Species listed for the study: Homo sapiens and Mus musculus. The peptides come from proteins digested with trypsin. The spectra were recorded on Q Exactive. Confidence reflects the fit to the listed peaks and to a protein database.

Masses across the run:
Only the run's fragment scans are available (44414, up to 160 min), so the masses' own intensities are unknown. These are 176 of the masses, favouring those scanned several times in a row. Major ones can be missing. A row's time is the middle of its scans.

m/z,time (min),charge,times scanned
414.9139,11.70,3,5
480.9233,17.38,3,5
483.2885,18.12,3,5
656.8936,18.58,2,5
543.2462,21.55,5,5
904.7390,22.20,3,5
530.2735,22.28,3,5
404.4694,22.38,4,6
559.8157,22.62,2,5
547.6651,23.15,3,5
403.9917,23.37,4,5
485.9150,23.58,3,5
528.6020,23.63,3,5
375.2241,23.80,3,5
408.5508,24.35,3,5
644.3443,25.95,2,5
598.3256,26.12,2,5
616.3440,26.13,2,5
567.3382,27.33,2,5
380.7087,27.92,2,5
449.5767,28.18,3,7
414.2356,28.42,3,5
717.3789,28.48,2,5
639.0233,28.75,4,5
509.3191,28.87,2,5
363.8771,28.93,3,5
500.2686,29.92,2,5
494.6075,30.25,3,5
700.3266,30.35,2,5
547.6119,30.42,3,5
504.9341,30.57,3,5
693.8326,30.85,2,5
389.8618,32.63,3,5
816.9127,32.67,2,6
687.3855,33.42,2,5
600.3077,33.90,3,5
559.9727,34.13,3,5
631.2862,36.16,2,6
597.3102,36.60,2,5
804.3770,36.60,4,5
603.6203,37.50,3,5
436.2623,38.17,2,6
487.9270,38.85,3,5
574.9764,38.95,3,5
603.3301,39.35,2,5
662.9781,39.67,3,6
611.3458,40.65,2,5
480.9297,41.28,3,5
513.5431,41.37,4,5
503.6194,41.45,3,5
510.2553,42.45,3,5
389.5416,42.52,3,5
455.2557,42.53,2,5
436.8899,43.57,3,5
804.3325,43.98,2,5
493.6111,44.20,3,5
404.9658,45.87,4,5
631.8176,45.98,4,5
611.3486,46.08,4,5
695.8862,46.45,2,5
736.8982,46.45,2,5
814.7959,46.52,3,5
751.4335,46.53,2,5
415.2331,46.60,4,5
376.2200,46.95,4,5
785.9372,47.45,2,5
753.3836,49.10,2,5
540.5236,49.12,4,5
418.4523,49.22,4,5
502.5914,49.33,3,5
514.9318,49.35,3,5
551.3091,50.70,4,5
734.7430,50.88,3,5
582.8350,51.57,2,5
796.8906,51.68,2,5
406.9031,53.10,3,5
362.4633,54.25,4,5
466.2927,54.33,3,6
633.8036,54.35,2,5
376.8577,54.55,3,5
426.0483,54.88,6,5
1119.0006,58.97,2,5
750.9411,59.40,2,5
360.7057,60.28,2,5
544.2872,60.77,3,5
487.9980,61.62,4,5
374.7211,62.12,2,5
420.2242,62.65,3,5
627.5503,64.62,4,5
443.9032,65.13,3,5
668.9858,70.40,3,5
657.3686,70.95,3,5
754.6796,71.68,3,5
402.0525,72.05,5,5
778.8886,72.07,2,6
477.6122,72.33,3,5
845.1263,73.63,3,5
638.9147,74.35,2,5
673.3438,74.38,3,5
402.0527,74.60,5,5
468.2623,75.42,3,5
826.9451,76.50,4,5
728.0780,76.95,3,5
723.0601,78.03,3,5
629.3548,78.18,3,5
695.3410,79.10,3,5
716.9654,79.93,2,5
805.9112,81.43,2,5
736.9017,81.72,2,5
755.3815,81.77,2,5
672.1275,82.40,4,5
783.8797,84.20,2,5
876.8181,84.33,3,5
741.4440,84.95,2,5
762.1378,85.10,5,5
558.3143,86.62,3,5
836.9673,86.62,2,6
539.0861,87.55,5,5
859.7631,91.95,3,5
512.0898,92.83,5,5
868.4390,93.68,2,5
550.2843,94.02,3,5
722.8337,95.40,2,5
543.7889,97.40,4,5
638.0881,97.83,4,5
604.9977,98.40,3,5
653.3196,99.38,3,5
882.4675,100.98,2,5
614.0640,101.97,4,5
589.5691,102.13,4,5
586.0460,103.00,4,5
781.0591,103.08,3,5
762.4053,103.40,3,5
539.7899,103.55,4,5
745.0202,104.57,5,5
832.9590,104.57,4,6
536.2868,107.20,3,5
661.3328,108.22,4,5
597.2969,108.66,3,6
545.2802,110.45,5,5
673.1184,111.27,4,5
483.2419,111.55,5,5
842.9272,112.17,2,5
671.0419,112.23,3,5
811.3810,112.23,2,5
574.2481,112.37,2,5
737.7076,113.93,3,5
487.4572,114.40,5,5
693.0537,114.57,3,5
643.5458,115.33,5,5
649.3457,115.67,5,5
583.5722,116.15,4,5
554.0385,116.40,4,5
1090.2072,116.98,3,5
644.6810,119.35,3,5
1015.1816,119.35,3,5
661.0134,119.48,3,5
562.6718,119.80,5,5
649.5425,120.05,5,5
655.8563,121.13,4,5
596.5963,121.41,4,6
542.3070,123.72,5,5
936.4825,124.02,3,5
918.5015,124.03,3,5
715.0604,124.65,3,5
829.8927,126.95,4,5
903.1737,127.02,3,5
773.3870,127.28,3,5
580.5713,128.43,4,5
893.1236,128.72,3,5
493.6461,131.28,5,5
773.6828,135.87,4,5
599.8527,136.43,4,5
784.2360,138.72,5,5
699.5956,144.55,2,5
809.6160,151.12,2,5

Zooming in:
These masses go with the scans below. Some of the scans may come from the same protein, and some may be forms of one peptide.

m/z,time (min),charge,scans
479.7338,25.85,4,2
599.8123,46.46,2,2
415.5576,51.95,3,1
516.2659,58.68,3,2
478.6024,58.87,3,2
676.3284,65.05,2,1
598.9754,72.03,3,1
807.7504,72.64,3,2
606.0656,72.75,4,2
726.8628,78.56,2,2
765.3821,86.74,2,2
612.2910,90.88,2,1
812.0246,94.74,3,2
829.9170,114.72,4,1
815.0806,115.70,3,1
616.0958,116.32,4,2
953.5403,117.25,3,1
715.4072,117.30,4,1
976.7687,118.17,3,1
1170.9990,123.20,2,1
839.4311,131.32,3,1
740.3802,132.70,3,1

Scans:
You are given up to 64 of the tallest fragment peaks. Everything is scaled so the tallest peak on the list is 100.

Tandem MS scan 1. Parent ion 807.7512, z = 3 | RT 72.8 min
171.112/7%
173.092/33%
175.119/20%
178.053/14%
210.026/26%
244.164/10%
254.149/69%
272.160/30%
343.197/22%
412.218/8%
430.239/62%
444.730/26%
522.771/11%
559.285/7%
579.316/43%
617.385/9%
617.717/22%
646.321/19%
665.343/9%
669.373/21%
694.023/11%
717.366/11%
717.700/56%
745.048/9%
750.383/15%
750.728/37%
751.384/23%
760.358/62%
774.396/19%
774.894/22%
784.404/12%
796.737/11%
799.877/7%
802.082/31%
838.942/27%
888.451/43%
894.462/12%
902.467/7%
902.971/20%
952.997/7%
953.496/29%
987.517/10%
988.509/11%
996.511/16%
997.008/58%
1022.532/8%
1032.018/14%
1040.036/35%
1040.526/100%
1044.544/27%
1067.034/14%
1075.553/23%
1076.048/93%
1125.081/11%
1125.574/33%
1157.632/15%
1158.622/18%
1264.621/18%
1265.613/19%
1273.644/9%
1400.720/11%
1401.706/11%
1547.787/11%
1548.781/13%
What it could be: {"ATVASSTQKFQDLGVKNSEPSAR": 0.99}
Protein: Septin-9 (SEPTIN9, Q9UHD8)
Matched peaks: 171.112 = internal VA | 173.092 = b2 | 175.119 = y1 | 244.164 = a3 | 254.149 = b3-18 | 272.160 = b3 | 343.197 = b4 | 412.218 = b5-18 | 430.239 = y4 | 444.730 = y8^2+ | 522.771 = y10^2+ | 559.285 = y5 | 579.316 = y11^2+ | 646.321 = y6 | 717.366 = y20^3+ | 760.358 = y7 | 774.396 = y14^2+ | 774.894 = y14^2+ 13C | 802.082 = precursor-17^3+ | 888.451 = y8 | 902.467 = y16^2+ | 952.997 = y17^2+ | 987.517 = y9 | 996.511 = b19^2+ | 1040.036 = y19^2+ | 1044.544 = y10 | 1067.034 = y20-17^2+ | 1075.553 = y20^2+ | 1125.081 = y21^2+ | 1157.632 = y11 | 1264.621 = b12 | 1400.720 = y13 | 1547.787 = y14 | 1548.781 = y14 13C

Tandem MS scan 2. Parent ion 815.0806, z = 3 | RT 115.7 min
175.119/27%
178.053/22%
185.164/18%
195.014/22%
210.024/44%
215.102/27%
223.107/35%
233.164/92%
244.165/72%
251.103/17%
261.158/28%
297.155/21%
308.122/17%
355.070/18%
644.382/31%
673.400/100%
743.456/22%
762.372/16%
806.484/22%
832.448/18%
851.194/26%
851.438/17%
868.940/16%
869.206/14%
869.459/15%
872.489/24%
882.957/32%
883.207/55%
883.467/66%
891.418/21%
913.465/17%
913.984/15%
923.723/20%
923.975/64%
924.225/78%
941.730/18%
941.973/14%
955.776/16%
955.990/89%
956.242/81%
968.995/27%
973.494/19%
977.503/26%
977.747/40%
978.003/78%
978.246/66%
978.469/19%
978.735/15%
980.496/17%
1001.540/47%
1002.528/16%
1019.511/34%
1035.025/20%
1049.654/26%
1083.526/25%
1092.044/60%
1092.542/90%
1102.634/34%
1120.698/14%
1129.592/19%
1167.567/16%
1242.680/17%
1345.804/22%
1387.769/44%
What it could be: {"FINDQYEKYLQEEVNINRK": 0.99}
Protein: Septin-9 (SEPTIN9, Q9UHD8)
Matched peaks: 233.164 = a2 | 261.158 = b2 | 644.382 = y5 | 743.456 = y6 | 872.489 = y7 | 891.418 = b14-18^2+ | 913.465 = y14^2+ | 968.995 = y15-17^2+ | 977.503 = y15^2+ | 1001.540 = y8 | 1035.025 = y16^2+ | 1083.526 = y17-17^2+ | 1092.044 = y17^2+ | 1092.542 = y17^2+ 13C | 1129.592 = y9 | 1242.680 = y10

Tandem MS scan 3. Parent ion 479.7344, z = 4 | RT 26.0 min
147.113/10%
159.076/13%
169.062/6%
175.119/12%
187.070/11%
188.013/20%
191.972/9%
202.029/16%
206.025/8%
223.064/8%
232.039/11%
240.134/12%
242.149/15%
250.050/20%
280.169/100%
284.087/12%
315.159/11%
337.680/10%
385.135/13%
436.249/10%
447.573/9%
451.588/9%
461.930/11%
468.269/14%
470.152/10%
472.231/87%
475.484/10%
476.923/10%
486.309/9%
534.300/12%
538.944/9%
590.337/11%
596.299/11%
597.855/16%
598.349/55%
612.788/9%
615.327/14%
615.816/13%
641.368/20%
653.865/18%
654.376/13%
What it could be: {"EGDGEAKSAKPGDDVRER": 0.99}
Protein: Succinyl-CoA:3-ketoacid coenzyme A transferase 1, mitochondrial (OXCT1, P55809)
Matched peaks: 159.076 = a2 | 169.062 = b2-18 | 175.119 = y1 | 187.070 = b2 | 280.169 = y4^2+ | 284.087 = b3-18 | 315.159 = y8^3+ | 337.680 = y5^2+ | 385.135 = internal PGDD | 470.152 = b5-18 | 472.231 = y8^2+ | 475.484 = precursor-17^4+ | 476.923 = y13^3+ | 538.944 = y15^3+ | 596.299 = y17^3+ | 612.788 = b13-18^2+ | 615.327 = y11^2+

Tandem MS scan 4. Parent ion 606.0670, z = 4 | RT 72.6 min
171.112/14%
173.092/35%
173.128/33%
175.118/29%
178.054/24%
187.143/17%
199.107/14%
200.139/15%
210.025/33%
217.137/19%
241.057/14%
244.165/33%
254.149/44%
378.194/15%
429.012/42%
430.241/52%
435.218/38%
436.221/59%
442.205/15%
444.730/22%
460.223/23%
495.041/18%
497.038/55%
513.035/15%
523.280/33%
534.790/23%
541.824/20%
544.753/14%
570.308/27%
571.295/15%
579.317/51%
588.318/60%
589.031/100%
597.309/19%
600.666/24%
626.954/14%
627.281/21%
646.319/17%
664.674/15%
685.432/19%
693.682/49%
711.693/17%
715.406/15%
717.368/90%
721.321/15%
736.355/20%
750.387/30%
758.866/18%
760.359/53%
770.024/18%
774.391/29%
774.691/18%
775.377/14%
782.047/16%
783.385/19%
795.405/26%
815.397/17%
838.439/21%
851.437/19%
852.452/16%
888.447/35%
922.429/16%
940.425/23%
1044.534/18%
Same neutral mass as scan 1, at another charge and at about the same time. The peaks in common include that scan's y6, y7, y8, y8^2+, y10, y11^2+, y14^2+ and y20^3+.
What it could be: {"ATVASSTQKFQDLGVKNSEPSAR": 0.99}
Protein: Septin-9 (SEPTIN9, Q9UHD8)
Matched peaks: 171.112 = internal VA | 173.092 = b2 | 175.118 = y1 | 244.165 = a3 | 254.149 = b3-18 | 430.241 = y4 | 436.221 = y8-17^2+ | 444.730 = y8^2+ | 570.308 = y11-18^2+ | 579.317 = y11^2+ | 646.319 = y6 | 664.674 = b19^3+ | 693.682 = y19^3+ | 717.368 = y20^3+ | 750.387 = y21^3+ | 760.359 = y7 | 774.391 = y14^2+ | 838.439 = y15^2+ | 888.447 = y8 | 1044.534 = y10

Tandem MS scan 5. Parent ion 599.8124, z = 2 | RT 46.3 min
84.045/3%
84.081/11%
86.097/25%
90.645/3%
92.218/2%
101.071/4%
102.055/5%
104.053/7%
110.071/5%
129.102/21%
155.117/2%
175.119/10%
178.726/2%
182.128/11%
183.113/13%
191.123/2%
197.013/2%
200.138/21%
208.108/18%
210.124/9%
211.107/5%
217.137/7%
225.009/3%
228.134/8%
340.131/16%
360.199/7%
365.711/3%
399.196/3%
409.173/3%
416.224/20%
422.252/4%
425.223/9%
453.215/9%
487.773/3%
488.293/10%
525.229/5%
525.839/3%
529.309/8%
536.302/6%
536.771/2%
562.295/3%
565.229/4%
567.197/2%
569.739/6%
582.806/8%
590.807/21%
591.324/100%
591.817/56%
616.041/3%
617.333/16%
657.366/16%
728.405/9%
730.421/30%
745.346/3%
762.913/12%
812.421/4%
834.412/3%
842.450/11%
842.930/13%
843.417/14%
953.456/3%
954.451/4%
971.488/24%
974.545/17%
What it could be: {"QVENAGAIGPSR": 0.99}
Protein: Septin-9 (SEPTIN9, Q9UHD8)
Matched peaks: 84.045 = imm E-18 | 86.097 = imm L/I | 101.071 = a1 | 102.055 = imm E | 175.119 = y1 | 200.138 = a2 | 210.124 = b2-18 | 211.107 = b2-17 | 228.134 = b2 | 399.196 = y4-17 | 416.224 = y4 | 525.229 = b5-17 | 529.309 = y5 | 590.807 = precursor-18^2+ | 657.366 = y7 | 728.405 = y8 | 842.450 = y9 | 971.488 = y10

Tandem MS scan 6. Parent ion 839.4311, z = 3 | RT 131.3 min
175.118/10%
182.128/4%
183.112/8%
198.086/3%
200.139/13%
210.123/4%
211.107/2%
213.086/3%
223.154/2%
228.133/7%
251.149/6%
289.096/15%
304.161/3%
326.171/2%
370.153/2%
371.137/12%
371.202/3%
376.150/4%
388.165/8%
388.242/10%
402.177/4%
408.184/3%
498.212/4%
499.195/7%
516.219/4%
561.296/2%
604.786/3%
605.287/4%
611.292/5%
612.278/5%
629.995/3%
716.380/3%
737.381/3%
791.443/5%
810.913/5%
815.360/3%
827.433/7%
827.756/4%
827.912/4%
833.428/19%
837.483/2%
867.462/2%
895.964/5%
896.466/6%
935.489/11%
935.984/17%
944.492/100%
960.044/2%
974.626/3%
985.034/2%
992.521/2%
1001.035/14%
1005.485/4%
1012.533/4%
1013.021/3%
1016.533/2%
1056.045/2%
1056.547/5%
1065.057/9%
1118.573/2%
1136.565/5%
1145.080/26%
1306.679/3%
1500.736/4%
What it could be: {"QVC(+57.02)QLPGLFSYAQHIASIDGRR": 0.90}
Protein: Mitochondrial carrier homolog 2 (MTCH2, Q9Y6C9)
Matched peaks: 175.118 = y1 | 200.139 = a2 | 210.123 = b2-18 | 211.107 = b2-17 | 223.154 = internal HI-28 | 228.133 = b2 | 251.149 = internal HI | 289.096 = internal C(+57.02)Q | 370.153 = b3-18 | 371.137 = b3-17 | 388.165 = b3 | 388.242 = y3 | 402.177 = internal C(+57.02)QL | 498.212 = b4-18 | 499.195 = b4-17 | 516.219 = b4 | 611.292 = b5-18 | 612.278 = b5-17 | 737.381 = y13^2+ | 810.913 = y14^2+ | 833.428 = precursor-18^3+ | 867.462 = y15^2+ | 895.964 = y16^2+ | 896.466 = b8 | 935.489 = y17-18^2+ | 935.984 = y17-17^2+ | 944.492 = y17^2+ | 992.521 = y18-17^2+ | 1001.035 = y18^2+ | 1056.547 = y19-17^2+ | 1065.057 = y19^2+ | 1136.565 = y20-17^2+ | 1145.080 = y20^2+

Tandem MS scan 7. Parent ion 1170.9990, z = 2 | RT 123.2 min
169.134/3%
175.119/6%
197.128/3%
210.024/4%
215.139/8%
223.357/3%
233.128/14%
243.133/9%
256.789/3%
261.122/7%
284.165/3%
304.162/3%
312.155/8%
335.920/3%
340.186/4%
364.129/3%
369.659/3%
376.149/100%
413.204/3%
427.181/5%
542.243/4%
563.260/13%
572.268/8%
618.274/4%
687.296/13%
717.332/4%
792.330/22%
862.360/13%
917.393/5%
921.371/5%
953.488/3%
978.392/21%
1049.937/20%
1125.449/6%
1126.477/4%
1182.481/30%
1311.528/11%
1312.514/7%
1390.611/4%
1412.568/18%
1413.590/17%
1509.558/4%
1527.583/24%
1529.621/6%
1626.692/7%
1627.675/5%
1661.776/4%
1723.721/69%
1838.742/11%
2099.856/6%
What it could be: {"ELPYDPVDTEGFGEGGDMQER": 0.99}
Protein: Nitric oxide-associated protein 1 (NOA1, Q8NC60)
Matched peaks: 169.134 = internal PV-28 | 175.119 = y1 | 197.128 = internal PV | 215.139 = a2 | 233.128 = internal PY-28 | 243.133 = b2 | 261.122 = internal PY | 304.162 = y2 | 312.155 = internal DPV | 340.186 = b3 | 376.149 = internal PYD | 413.204 = internal PVDT | 427.181 = internal DPVD | 542.243 = internal PVDTE | 563.260 = y4 | 572.268 = internal PYDPV | 618.274 = b5 | 687.296 = internal PYDPVD | 792.330 = y7 | 862.360 = y16^2+ | 921.371 = y8 | 978.392 = y9 | 1049.937 = y19^2+ | 1125.449 = y10 | 1182.481 = y11 | 1311.528 = y12 | 1412.568 = y13 | 1527.583 = y14 | 1723.721 = y16 | 1838.742 = y17

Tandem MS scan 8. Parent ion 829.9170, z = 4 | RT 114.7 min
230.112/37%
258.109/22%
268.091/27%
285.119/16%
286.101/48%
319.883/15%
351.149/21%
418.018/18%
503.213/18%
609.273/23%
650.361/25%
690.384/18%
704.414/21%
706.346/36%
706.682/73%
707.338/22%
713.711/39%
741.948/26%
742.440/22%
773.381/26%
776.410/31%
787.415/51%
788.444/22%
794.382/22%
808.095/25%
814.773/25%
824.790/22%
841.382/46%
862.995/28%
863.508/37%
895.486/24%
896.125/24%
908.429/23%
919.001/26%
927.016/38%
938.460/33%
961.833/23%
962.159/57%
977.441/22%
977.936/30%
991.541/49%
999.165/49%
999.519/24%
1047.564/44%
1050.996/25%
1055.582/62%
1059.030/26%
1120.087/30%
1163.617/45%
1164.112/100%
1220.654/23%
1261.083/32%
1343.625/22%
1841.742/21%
What it could be: {"DSTQAEEDLSEQEQNQLNVLKKHGYVVGR picked at isotope +2": 0.90}
Protein: Nitric oxide-associated protein 1 (NOA1, Q8NC60)
Matched peaks: 286.101 = b3-18 | 503.213 = b5 | 650.361 = y6 | 741.948 = y13^2+ | 787.415 = y7 | 862.995 = y15^2+ | 927.016 = y16^2+ | 961.833 = y25^3+ | 991.541 = y17^2+ | 1055.582 = y18^2+ | 1120.087 = y19^2+ | 1163.617 = y20^2+ | 1164.112 = y20^2+ 13C

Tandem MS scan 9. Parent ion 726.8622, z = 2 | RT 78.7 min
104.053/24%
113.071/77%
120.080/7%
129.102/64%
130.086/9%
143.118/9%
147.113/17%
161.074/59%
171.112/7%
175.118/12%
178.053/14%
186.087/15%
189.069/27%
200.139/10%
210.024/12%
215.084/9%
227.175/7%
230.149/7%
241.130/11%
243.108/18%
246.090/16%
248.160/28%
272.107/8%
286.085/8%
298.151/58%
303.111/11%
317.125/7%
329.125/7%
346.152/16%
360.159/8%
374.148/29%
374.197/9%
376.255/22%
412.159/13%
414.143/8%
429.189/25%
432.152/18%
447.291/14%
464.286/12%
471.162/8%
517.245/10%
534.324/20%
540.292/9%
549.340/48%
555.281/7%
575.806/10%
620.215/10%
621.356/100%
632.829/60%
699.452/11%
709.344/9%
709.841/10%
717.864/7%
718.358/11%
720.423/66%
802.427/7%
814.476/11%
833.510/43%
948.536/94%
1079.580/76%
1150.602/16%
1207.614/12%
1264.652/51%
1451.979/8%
What it could be: {"GMGGAMDLVSSAKTK": 0.99}
Protein: Succinyl-CoA:3-ketoacid coenzyme A transferase 1, mitochondrial (OXCT1, P55809)
Matched peaks: 104.053 = imm M | 129.102 = y1-18 | 130.086 = y1-17 | 147.113 = y1 | 161.074 = a2 | 186.087 = internal GGA | 189.069 = b2 | 200.139 = internal AK | 230.149 = y2-18 | 246.090 = b3 | 248.160 = y2 | 303.111 = b4 | 317.125 = internal MGGA | 346.152 = a5 | 360.159 = internal MDL | 374.148 = b5 | 376.255 = y3 | 447.291 = y4 | 534.324 = y5 | 540.292 = y10^2+ | 575.806 = y11^2+ | 620.215 = b7 | 621.356 = y6 | 632.829 = y13^2+ | 717.864 = precursor-18^2+ | 720.423 = y7 | 833.510 = y8 | 948.536 = y9 | 1079.580 = y10 | 1150.602 = y11 | 1264.652 = y13

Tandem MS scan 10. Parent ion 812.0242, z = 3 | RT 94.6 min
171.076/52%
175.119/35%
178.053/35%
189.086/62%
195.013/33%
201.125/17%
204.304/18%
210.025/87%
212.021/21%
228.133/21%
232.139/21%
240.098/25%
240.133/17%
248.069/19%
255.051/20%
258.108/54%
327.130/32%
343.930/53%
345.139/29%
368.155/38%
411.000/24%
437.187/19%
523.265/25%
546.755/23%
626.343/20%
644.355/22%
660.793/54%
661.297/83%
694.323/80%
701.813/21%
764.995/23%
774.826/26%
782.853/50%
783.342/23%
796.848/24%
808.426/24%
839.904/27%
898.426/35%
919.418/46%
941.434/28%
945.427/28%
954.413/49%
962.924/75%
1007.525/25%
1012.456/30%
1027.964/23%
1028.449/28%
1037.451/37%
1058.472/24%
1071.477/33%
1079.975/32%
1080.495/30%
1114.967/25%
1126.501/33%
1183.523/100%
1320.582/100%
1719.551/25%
What it could be: {"STSSFSC(+57.02)LSR(+0.98)HGGGGGGFGGGGFGSR": 0.90}
Protein: Keratin, type II cytoskeletal 2 epidermal (KRT2, P35908) (or a close relative), a common contaminant
Matched peaks: 171.076 = b2-18 | 175.119 = y1 | 189.086 = b2 | 201.125 = internal LS | 248.069 = internal SC(+57.02) | 258.108 = b3-18 | 345.139 = b4-18 | 523.265 = y5 | 660.793 = y16^2+ | 661.297 = y16^2+ 13C | 694.323 = y8 | 782.853 = y18^2+ | 919.418 = y20^2+ | 954.413 = y21-17^2+ | 962.924 = y21^2+ | 1012.456 = y12 | 1079.975 = y23^2+ | 1114.967 = y24-17^2+ | 1126.501 = y14 | 1183.523 = y15 | 1320.582 = y16

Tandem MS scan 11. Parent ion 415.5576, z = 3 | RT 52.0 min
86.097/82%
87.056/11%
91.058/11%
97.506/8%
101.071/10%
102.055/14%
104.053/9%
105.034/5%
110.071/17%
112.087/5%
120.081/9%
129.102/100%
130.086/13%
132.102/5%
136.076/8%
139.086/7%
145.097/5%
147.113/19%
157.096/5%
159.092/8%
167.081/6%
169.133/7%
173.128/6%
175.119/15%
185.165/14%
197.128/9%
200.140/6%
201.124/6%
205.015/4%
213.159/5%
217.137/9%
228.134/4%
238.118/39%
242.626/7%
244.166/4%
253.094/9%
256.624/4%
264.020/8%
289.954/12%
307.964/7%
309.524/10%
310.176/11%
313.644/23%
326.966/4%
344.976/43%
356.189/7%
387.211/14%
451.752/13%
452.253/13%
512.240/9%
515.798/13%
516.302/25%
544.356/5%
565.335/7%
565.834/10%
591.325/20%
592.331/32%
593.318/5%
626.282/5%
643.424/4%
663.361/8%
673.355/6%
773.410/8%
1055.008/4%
What it could be: {"SRMHNIPVYK": 0.90}
Protein: Large ribosomal subunit protein mL49 (MRPL49, Q13405)
Matched peaks: 86.097 = imm L/I | 87.056 = imm N | 104.053 = imm M | 110.071 = imm H | 112.087 = imm R-17 | 129.102 = y1-18 | 130.086 = y1-17 | 136.076 = imm Y | 147.113 = y1 | 256.624 = b4^2+ | 310.176 = y2 | 313.644 = b5^2+ | 512.240 = b4 | 626.282 = b5

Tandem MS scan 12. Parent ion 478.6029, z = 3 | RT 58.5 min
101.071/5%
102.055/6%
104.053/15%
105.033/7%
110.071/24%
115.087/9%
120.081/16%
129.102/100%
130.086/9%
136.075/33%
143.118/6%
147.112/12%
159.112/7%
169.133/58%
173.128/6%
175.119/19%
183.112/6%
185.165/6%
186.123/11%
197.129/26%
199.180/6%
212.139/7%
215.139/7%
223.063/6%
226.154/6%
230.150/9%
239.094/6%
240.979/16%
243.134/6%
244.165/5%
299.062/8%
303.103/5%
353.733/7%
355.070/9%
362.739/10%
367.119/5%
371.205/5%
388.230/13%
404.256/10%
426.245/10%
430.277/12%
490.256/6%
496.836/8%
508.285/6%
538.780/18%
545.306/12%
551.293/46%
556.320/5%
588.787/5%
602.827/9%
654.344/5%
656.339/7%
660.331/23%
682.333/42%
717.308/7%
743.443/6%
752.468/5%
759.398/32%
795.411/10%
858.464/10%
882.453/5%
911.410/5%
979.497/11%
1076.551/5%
What it could be: {"TKKPPSLMYNVR": 0.99}
Protein: Nitric oxide-associated protein 1 (NOA1, Q8NC60)
Matched peaks: 104.053 = imm M | 136.075 = imm Y | 175.119 = y1 | 212.139 = b2-18 | 230.150 = b2 | 371.205 = y3-17 | 388.230 = y3 | 490.256 = y8^2+ | 538.780 = y9^2+ | 551.293 = y4 | 602.827 = y10^2+ | 682.333 = y5 | 752.468 = b7 | 795.411 = y6 | 882.453 = y7 | 979.497 = y8 | 1076.551 = y9

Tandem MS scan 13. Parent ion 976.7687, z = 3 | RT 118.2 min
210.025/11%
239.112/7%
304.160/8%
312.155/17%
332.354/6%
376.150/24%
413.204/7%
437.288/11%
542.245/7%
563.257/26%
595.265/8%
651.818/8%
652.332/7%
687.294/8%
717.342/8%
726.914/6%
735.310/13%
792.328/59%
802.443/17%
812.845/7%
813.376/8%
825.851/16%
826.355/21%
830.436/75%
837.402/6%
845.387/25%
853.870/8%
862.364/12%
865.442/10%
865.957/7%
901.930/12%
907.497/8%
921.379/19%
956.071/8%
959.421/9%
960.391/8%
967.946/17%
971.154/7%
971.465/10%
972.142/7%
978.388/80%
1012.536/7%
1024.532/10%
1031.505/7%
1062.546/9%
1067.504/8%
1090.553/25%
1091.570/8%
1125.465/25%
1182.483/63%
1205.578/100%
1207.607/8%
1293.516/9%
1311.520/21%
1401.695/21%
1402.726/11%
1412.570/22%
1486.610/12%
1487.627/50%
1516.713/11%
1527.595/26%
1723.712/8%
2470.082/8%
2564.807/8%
Compared with scan 7, this peptide measures about 587.30 Da heavier. Recurring here: that scan's y9, y10, y11, y12, y13, y14, y16 and y16^2+. Shifted by that mass: scan 7's b2 to 830.436 (b8 here), b5 to 1205.578 (b11 here).
What it could be: {"SSSLGRELPYDPVDTEGFGEGGDMQER": 0.99}
Protein: Nitric oxide-associated protein 1 (NOA1, Q8NC60)
Matched peaks: 304.160 = y2 | 312.155 = internal DPV | 376.150 = internal PYD | 413.204 = internal PVDT | 542.245 = internal PVDTE | 563.257 = y4 | 651.818 = b12^2+ | 687.294 = internal PYDPVD | 717.342 = b7 | 735.310 = y6 | 792.328 = y7 | 802.443 = a8 | 830.436 = b8 | 862.364 = y16^2+ | 921.379 = y8 | 960.391 = y9-18 | 978.388 = y9 | 1090.553 = b10 | 1125.465 = y10 | 1182.483 = y11 | 1205.578 = b11 | 1293.516 = y12-18 | 1311.520 = y12 | 1401.695 = b13 | 1412.570 = y13 | 1516.713 = b14 | 1527.595 = y14 | 1723.712 = y16

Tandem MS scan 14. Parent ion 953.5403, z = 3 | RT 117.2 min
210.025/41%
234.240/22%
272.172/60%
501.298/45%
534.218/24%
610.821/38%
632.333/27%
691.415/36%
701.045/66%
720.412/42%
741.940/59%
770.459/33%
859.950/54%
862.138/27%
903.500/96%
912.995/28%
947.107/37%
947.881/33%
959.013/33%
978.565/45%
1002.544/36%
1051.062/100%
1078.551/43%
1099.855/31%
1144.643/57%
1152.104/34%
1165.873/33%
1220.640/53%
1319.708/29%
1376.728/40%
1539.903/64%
What it could be: {"YIYNRSPAIAAVGPIKQLPDFKQIR": 0.90}
Protein: Mitochondrial-processing peptidase subunit beta (PMPCB, O75439)
Matched peaks: 610.821 = b11^2+ | 691.415 = y5 | 741.940 = y12^2+ | 770.459 = y13^2+ | 903.500 = y7 | 912.995 = b17-18^2+ | 978.565 = b18^2+ | 1078.551 = b9 | 1144.643 = y9 | 1220.640 = b11 | 1319.708 = b12 | 1376.728 = b13 | 1539.903 = y13

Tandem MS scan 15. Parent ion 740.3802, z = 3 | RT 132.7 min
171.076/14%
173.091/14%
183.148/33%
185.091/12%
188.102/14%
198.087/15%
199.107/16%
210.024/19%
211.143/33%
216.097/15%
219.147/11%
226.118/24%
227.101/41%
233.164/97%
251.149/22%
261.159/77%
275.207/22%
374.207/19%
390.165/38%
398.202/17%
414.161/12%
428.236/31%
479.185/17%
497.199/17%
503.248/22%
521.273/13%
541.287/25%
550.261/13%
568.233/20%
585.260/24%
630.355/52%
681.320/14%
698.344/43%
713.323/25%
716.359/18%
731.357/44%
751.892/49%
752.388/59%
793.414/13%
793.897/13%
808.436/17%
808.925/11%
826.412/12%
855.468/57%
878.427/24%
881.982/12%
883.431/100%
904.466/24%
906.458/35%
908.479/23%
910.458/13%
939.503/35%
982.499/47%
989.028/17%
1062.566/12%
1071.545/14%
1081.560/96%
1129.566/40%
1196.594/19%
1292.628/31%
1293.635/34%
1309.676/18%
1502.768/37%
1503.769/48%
What it could be: {"FLFPEYILDPEPQPTREK": 0.90}
Protein: Nitric oxide-associated protein 1 (NOA1, Q8NC60)
Matched peaks: 233.164 = a2 | 261.159 = b2 | 390.165 = internal PEY | 428.236 = y7^2+ | 503.248 = internal PEYI | 541.287 = y9^2+ | 630.355 = y5 | 731.357 = internal PEYILD | 793.414 = y13^2+ | 855.468 = y7 | 906.458 = y15^2+ | 910.458 = b7 | 1081.560 = y9 | 1196.594 = y10 | 1292.628 = y11-17 | 1293.635 = y11-17 13C | 1309.676 = y11
Another precursor seems to contribute: QSGGTTALPLYFVGLYC(+57.02)DKK (3+), giving 216.097 = b2 | 275.207 = y2 | 550.261 = y4 | 713.323 = y5 | 716.359 = b8 | 826.412 = y6 | 883.431 = y7 | 982.499 = y8 | 1129.566 = y9 | 1502.768 = y12

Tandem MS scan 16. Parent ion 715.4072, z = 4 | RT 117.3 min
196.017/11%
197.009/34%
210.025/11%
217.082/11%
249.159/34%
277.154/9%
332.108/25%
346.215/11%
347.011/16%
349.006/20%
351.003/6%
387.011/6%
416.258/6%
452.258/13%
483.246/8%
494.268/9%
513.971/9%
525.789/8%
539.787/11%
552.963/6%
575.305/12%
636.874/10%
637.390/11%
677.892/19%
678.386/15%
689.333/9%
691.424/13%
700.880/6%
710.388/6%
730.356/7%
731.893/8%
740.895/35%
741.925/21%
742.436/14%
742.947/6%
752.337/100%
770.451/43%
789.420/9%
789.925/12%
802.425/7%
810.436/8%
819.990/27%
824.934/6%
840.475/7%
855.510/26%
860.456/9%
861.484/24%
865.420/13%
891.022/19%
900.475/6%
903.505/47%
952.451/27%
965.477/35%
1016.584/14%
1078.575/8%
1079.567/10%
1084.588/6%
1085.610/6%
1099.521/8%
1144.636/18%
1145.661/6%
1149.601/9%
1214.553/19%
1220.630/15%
The same neutral mass as scan 14, at another charge and at about the same time. Recurring here: scan 14's b9, b11, y5, y7, y9 and y13^2+.
What it could be: {"YIYNRSPAIAAVGPIKQLPDFKQIR": 0.99}
Protein: Mitochondrial-processing peptidase subunit beta (PMPCB, O75439)
Matched peaks: 249.159 = a2 | 277.154 = b2 | 346.215 = y5^2+ | 416.258 = y3 | 452.258 = y7^2+ | 483.246 = b8^2+ | 513.971 = y13^3+ | 539.787 = b9^2+ | 575.305 = b10^2+ | 636.874 = y10^2+ | 691.424 = y5 | 770.451 = y13^2+ | 789.420 = y6-17 | 819.990 = y14^2+ | 855.510 = y15^2+ | 861.484 = y23^3+ | 891.022 = y16^2+ | 903.505 = y7 | 965.477 = b8 | 1016.584 = y8 | 1078.575 = b9 | 1084.588 = b20^2+ | 1144.636 = y9 | 1149.601 = b10 | 1220.630 = b11

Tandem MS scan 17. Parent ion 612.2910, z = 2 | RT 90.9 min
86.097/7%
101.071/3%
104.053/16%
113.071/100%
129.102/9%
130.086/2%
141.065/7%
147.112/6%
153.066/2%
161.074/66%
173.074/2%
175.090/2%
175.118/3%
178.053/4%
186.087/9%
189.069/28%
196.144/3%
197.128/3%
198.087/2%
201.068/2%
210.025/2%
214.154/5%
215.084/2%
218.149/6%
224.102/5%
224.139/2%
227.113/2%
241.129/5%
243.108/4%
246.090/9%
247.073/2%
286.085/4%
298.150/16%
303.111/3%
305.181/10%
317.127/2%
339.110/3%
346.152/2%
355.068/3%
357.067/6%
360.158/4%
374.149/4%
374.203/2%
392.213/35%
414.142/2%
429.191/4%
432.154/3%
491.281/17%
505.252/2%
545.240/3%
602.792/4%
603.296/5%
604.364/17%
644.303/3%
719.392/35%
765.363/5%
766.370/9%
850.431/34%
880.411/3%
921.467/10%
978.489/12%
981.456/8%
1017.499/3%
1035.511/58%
Relative to scan 9, the neutral mass is about 229.14 Da lighter. Shared peaks include scan 9's b2, b3, b4, b5 and y1. Moved by the same mass: that scan's y4 to 218.149 (y2 here), y5 to 305.181 (y3 here), y6 to 392.213 (y4 here), y7 to 491.281 (y5 here), y8 to 604.364 (y6 here).
What it could be: {"GMGGAMDLVSSAK": 0.99}
Protein: Succinyl-CoA:3-ketoacid coenzyme A transferase 1, mitochondrial (OXCT1, P55809)
Matched peaks: 86.097 = imm L/I | 104.053 = imm M | 129.102 = y1-18 | 130.086 = y1-17 | 147.112 = y1 | 161.074 = a2 | 186.087 = internal GGA | 189.069 = b2 | 218.149 = y2 | 246.090 = b3 | 247.073 = internal MD | 303.111 = b4 | 305.181 = y3 | 317.127 = internal MGGA | 346.152 = a5 | 360.158 = internal MDL | 374.149 = b5 | 374.203 = y4-18 | 392.213 = y4 | 491.281 = y5 | 604.364 = y6 | 719.392 = y7 | 850.431 = y8 | 921.467 = y9 | 978.489 = y10 | 1017.499 = y11-18 | 1035.511 = y11

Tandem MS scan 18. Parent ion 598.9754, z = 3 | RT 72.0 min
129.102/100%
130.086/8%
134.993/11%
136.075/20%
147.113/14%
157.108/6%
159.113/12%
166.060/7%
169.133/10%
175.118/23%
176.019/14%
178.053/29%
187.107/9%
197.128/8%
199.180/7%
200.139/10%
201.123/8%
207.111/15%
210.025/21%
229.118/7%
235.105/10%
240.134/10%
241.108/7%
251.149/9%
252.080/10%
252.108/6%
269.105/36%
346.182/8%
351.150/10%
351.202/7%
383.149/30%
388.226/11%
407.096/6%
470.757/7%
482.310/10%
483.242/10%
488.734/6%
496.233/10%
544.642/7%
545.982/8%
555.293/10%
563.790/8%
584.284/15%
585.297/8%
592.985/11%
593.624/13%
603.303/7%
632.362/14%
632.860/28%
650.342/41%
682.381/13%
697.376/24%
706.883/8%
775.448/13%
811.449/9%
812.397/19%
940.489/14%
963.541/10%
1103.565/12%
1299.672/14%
What it could be: {"MHNIPVYKDITHGNR": 0.99}
Protein: Large ribosomal subunit protein mL49 (MRPL49, Q13405)
Matched peaks: 136.075 = imm Y | 157.108 = y1-18 | 175.118 = y1 | 241.108 = a2 | 269.105 = b2 | 346.182 = y3 | 383.149 = b3 | 470.757 = y8^2+ | 483.242 = y4 | 496.233 = b4 | 555.293 = y14^3+ | 584.284 = y5 | 650.342 = y11^2+ | 697.376 = y6 | 706.883 = y12^2+ | 812.397 = y7 | 940.489 = y8 | 1103.565 = y9 | 1299.672 = y11

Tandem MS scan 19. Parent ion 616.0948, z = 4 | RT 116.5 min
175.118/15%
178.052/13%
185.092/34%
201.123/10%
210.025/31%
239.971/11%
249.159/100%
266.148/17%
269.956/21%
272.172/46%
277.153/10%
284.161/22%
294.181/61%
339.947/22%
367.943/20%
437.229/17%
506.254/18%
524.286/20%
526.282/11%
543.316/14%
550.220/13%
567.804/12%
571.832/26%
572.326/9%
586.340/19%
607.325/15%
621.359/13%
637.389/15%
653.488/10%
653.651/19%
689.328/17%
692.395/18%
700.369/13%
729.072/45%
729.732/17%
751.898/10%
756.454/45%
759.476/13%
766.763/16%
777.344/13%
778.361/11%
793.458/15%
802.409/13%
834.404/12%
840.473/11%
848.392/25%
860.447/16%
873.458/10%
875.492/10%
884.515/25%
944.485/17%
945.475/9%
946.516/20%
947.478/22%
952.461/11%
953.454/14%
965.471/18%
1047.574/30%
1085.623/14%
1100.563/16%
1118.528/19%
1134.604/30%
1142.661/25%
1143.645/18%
Against scan 14, the neutral mass is about 397.25 Da lighter. Moved by the same mass, divided by the ion's charge: that scan's y7 to 506.254 (y4 here), y12^2+ to 543.316 (y9^2+ here), y13 to 1142.661 (y10 here), y13^2+ to 571.832 (y10^2+ here).
What it could be: {"YIYNRSPAIAAVGPIKQLPDFK": 0.99}
Protein: Mitochondrial-processing peptidase subunit beta (PMPCB, O75439)
Matched peaks: 249.159 = a2 | 277.153 = b2 | 294.181 = y2 | 506.254 = y4 | 543.316 = y9^2+ | 571.832 = y10^2+ | 572.326 = b16^3+ | 621.359 = y11^2+ | 692.395 = y13^2+ | 729.072 = y20^3+ | 766.763 = y21^3+ | 875.492 = y7 | 947.478 = b8-18 | 965.471 = b8 | 1085.623 = y9 | 1142.661 = y10

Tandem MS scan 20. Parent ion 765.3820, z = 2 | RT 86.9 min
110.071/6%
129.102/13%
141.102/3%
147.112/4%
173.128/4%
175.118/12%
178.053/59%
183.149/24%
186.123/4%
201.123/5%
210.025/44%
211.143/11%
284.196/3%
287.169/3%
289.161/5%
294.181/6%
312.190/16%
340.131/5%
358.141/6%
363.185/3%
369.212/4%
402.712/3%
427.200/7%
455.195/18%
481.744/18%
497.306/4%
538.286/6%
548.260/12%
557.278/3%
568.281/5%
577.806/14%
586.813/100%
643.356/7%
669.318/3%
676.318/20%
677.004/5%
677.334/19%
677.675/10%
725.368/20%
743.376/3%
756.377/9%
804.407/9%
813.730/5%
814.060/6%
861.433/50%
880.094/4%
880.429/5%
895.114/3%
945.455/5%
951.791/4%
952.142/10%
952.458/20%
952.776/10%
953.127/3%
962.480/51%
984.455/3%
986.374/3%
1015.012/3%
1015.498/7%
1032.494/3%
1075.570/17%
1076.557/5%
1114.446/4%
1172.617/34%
What it could be: {"C(+39.99)TLPLTGKQC(+57.02)VNR": 0.75}
Protein: Succinyl-CoA:3-ketoacid coenzyme A transferase 1, mitochondrial (OXCT1, P55809), if the peptide is right
Matched peaks: 175.118 = y1 | 183.149 = internal LP-28 | 186.123 = internal GK | 211.143 = internal LP | 287.169 = internal TGK | 289.161 = y2 | 294.181 = internal TLP-18 | 312.190 = internal TLP | 340.131 = b3-18 | 358.141 = b3 | 369.212 = internal PLTG | 402.712 = y6^2+ | 427.200 = a4 | 455.195 = b4 | 481.744 = y8^2+ | 497.306 = internal PLTGK | 538.286 = y9^2+ | 548.260 = y4 | 568.281 = b5 | 577.806 = y10-18^2+ | 586.813 = y10^2+ | 643.356 = y11^2+ | 676.318 = y5 | 756.377 = precursor-18^2+ | 804.407 = y6 | 861.433 = y7 | 945.455 = y8-17 | 962.480 = y8 | 1075.570 = y9 | 1172.617 = y10

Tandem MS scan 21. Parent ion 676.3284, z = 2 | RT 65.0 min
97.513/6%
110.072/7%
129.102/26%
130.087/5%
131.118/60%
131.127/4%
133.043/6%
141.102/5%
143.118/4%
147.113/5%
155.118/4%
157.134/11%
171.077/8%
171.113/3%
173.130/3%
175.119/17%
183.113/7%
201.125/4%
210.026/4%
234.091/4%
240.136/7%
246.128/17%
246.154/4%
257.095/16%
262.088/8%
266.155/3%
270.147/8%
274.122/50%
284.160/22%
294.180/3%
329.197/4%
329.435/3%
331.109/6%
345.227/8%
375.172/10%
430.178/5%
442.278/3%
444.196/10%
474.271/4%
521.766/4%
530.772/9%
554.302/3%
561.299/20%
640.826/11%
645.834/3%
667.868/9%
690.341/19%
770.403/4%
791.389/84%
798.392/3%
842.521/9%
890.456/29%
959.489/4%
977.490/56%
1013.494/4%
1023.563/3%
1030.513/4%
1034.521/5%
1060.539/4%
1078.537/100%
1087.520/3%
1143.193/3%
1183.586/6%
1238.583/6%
What it could be: {"LC(+57.02)TSVTESEVAR": 0.99}
Protein: Mitochondrial-processing peptidase subunit beta (PMPCB, O75439)
Matched peaks: 133.043 = imm C(cam) | 143.118 = internal VA-28 | 171.113 = internal VA | 173.130 = internal VT-28 | 175.119 = y1 | 183.113 = internal VT-18 | 201.125 = internal VT | 246.128 = a2 | 246.154 = y2 | 274.122 = b2 | 345.227 = y3 | 375.172 = b3 | 444.196 = b4-18 | 474.271 = y4 | 530.772 = y10-18^2+ | 561.299 = y5 | 690.341 = y6 | 791.389 = y7 | 890.456 = y8 | 977.490 = y9 | 1078.537 = y10

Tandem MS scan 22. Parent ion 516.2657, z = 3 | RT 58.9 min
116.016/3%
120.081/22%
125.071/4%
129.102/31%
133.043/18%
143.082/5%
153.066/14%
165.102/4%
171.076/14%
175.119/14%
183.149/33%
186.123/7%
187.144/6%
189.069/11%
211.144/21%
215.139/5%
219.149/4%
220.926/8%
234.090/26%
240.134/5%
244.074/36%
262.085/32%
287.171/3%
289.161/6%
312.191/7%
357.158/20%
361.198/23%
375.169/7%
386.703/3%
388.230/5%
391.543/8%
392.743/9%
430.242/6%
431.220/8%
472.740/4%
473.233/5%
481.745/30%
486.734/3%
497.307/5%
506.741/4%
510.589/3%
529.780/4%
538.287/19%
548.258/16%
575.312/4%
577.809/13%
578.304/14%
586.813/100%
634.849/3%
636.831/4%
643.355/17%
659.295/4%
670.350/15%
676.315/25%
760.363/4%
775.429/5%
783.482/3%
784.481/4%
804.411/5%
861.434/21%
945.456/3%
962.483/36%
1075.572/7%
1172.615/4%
What it could be: {"C(+57.02)TLPLTGKQC(+57.02)VNR": 0.99}
Protein: Succinyl-CoA:3-ketoacid coenzyme A transferase 1, mitochondrial (OXCT1, P55809)
Matched peaks: 133.043 = a1 | 175.119 = y1 | 183.149 = internal LP-28 | 186.123 = internal GK | 187.144 = internal TL-28 | 211.144 = internal LP | 215.139 = internal TL | 234.090 = a2 | 244.074 = b2-18 | 262.085 = b2 | 287.171 = internal TGK | 289.161 = y2 | 312.191 = internal TLP | 357.158 = b3-18 | 375.169 = b3 | 388.230 = y3 | 391.543 = y10^3+ | 431.220 = y7^2+ | 472.740 = y8-18^2+ | 473.233 = y8-17^2+ | 481.745 = y8^2+ | 497.307 = internal PLTGK | 510.589 = precursor-17^3+ | 538.287 = y9^2+ | 548.258 = y4 | 577.809 = y10-18^2+ | 578.304 = y10-17^2+ | 586.813 = y10^2+ | 643.355 = y11^2+ | 659.295 = y5-17 | 676.315 = y5 | 804.411 = y6 | 861.434 = y7 | 945.456 = y8-17 | 962.483 = y8 | 1075.572 = y9 | 1172.615 = y10

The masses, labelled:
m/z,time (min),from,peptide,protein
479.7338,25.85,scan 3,EGDGEAKSAKPGDDVRER,OXCT1
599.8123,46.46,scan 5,QVENAGAIGPSR,SEPTIN9
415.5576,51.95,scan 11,SRMHNIPVYK,MRPL49
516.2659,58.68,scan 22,C(+57.02)TLPLTGKQC(+57.02)VNR,OXCT1
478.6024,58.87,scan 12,TKKPPSLMYNVR,NOA1
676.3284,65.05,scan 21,LC(+57.02)TSVTESEVAR,PMPCB
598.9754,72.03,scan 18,MHNIPVYKDITHGNR,MRPL49
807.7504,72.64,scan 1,ATVASSTQKFQDLGVKNSEPSAR,SEPTIN9
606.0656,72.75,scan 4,ATVASSTQKFQDLGVKNSEPSAR,SEPTIN9
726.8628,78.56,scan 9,GMGGAMDLVSSAKTK,OXCT1
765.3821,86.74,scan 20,C(+39.99)TLPLTGKQC(+57.02)VNR (uncertain),"OXCT1, if the peptide is right"
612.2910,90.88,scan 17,GMGGAMDLVSSAK,OXCT1
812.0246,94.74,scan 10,STSSFSC(+57.02)LSR(+0.98)HGGGGGGFGGGGFGSR,"KRT2 (or a close relative), a contaminant"
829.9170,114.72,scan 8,DSTQAEEDLSEQEQNQLNVLKKHGYVVGR picked at isotope +2,NOA1
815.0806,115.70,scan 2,FINDQYEKYLQEEVNINRK,SEPTIN9
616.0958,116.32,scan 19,YIYNRSPAIAAVGPIKQLPDFK,PMPCB
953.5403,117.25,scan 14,YIYNRSPAIAAVGPIKQLPDFKQIR,PMPCB
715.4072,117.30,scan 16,YIYNRSPAIAAVGPIKQLPDFKQIR,PMPCB
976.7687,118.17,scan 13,SSSLGRELPYDPVDTEGFGEGGDMQER,NOA1
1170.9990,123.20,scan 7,ELPYDPVDTEGFGEGGDMQER,NOA1
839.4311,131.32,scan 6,QVC(+57.02)QLPGLFSYAQHIASIDGRR,MTCH2
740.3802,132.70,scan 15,FLFPEYILDPEPQPTREK,NOA1

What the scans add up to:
- Scans 1, 2, 4 and 5: 3 peptides of Septin-9 (SEPTIN9, Q9UHD8). These scans cover residues 54-76, 118-129 and 382-400 of its 586 residues.
- Scans 3, 9, 17 and 22: 4 peptides of Succinyl-CoA:3-ketoacid coenzyme A transferase 1, mitochondrial (OXCT1, P55809). These scans cover residues 287-304, 422-436 and 456-468 of its 520 residues. Scan 20 may belong here too.
- Scans 7, 8, 12, 13 and 15: 5 peptides of Nitric oxide-associated protein 1 (NOA1, Q8NC60). These scans cover residues 45-89, 410-438 and 679-690 of its 698 residues.
- Scans 11 and 18: 2 peptides of Large ribosomal subunit protein mL49 (MRPL49, Q13405). These scans cover residues 89-105 of its 166 residues.
- Scans 14, 16, 19 and 21: 3 peptides of Mitochondrial-processing peptidase subunit beta (PMPCB, O75439). These scans cover residues 388-399 and 457-481 of its 489 residues.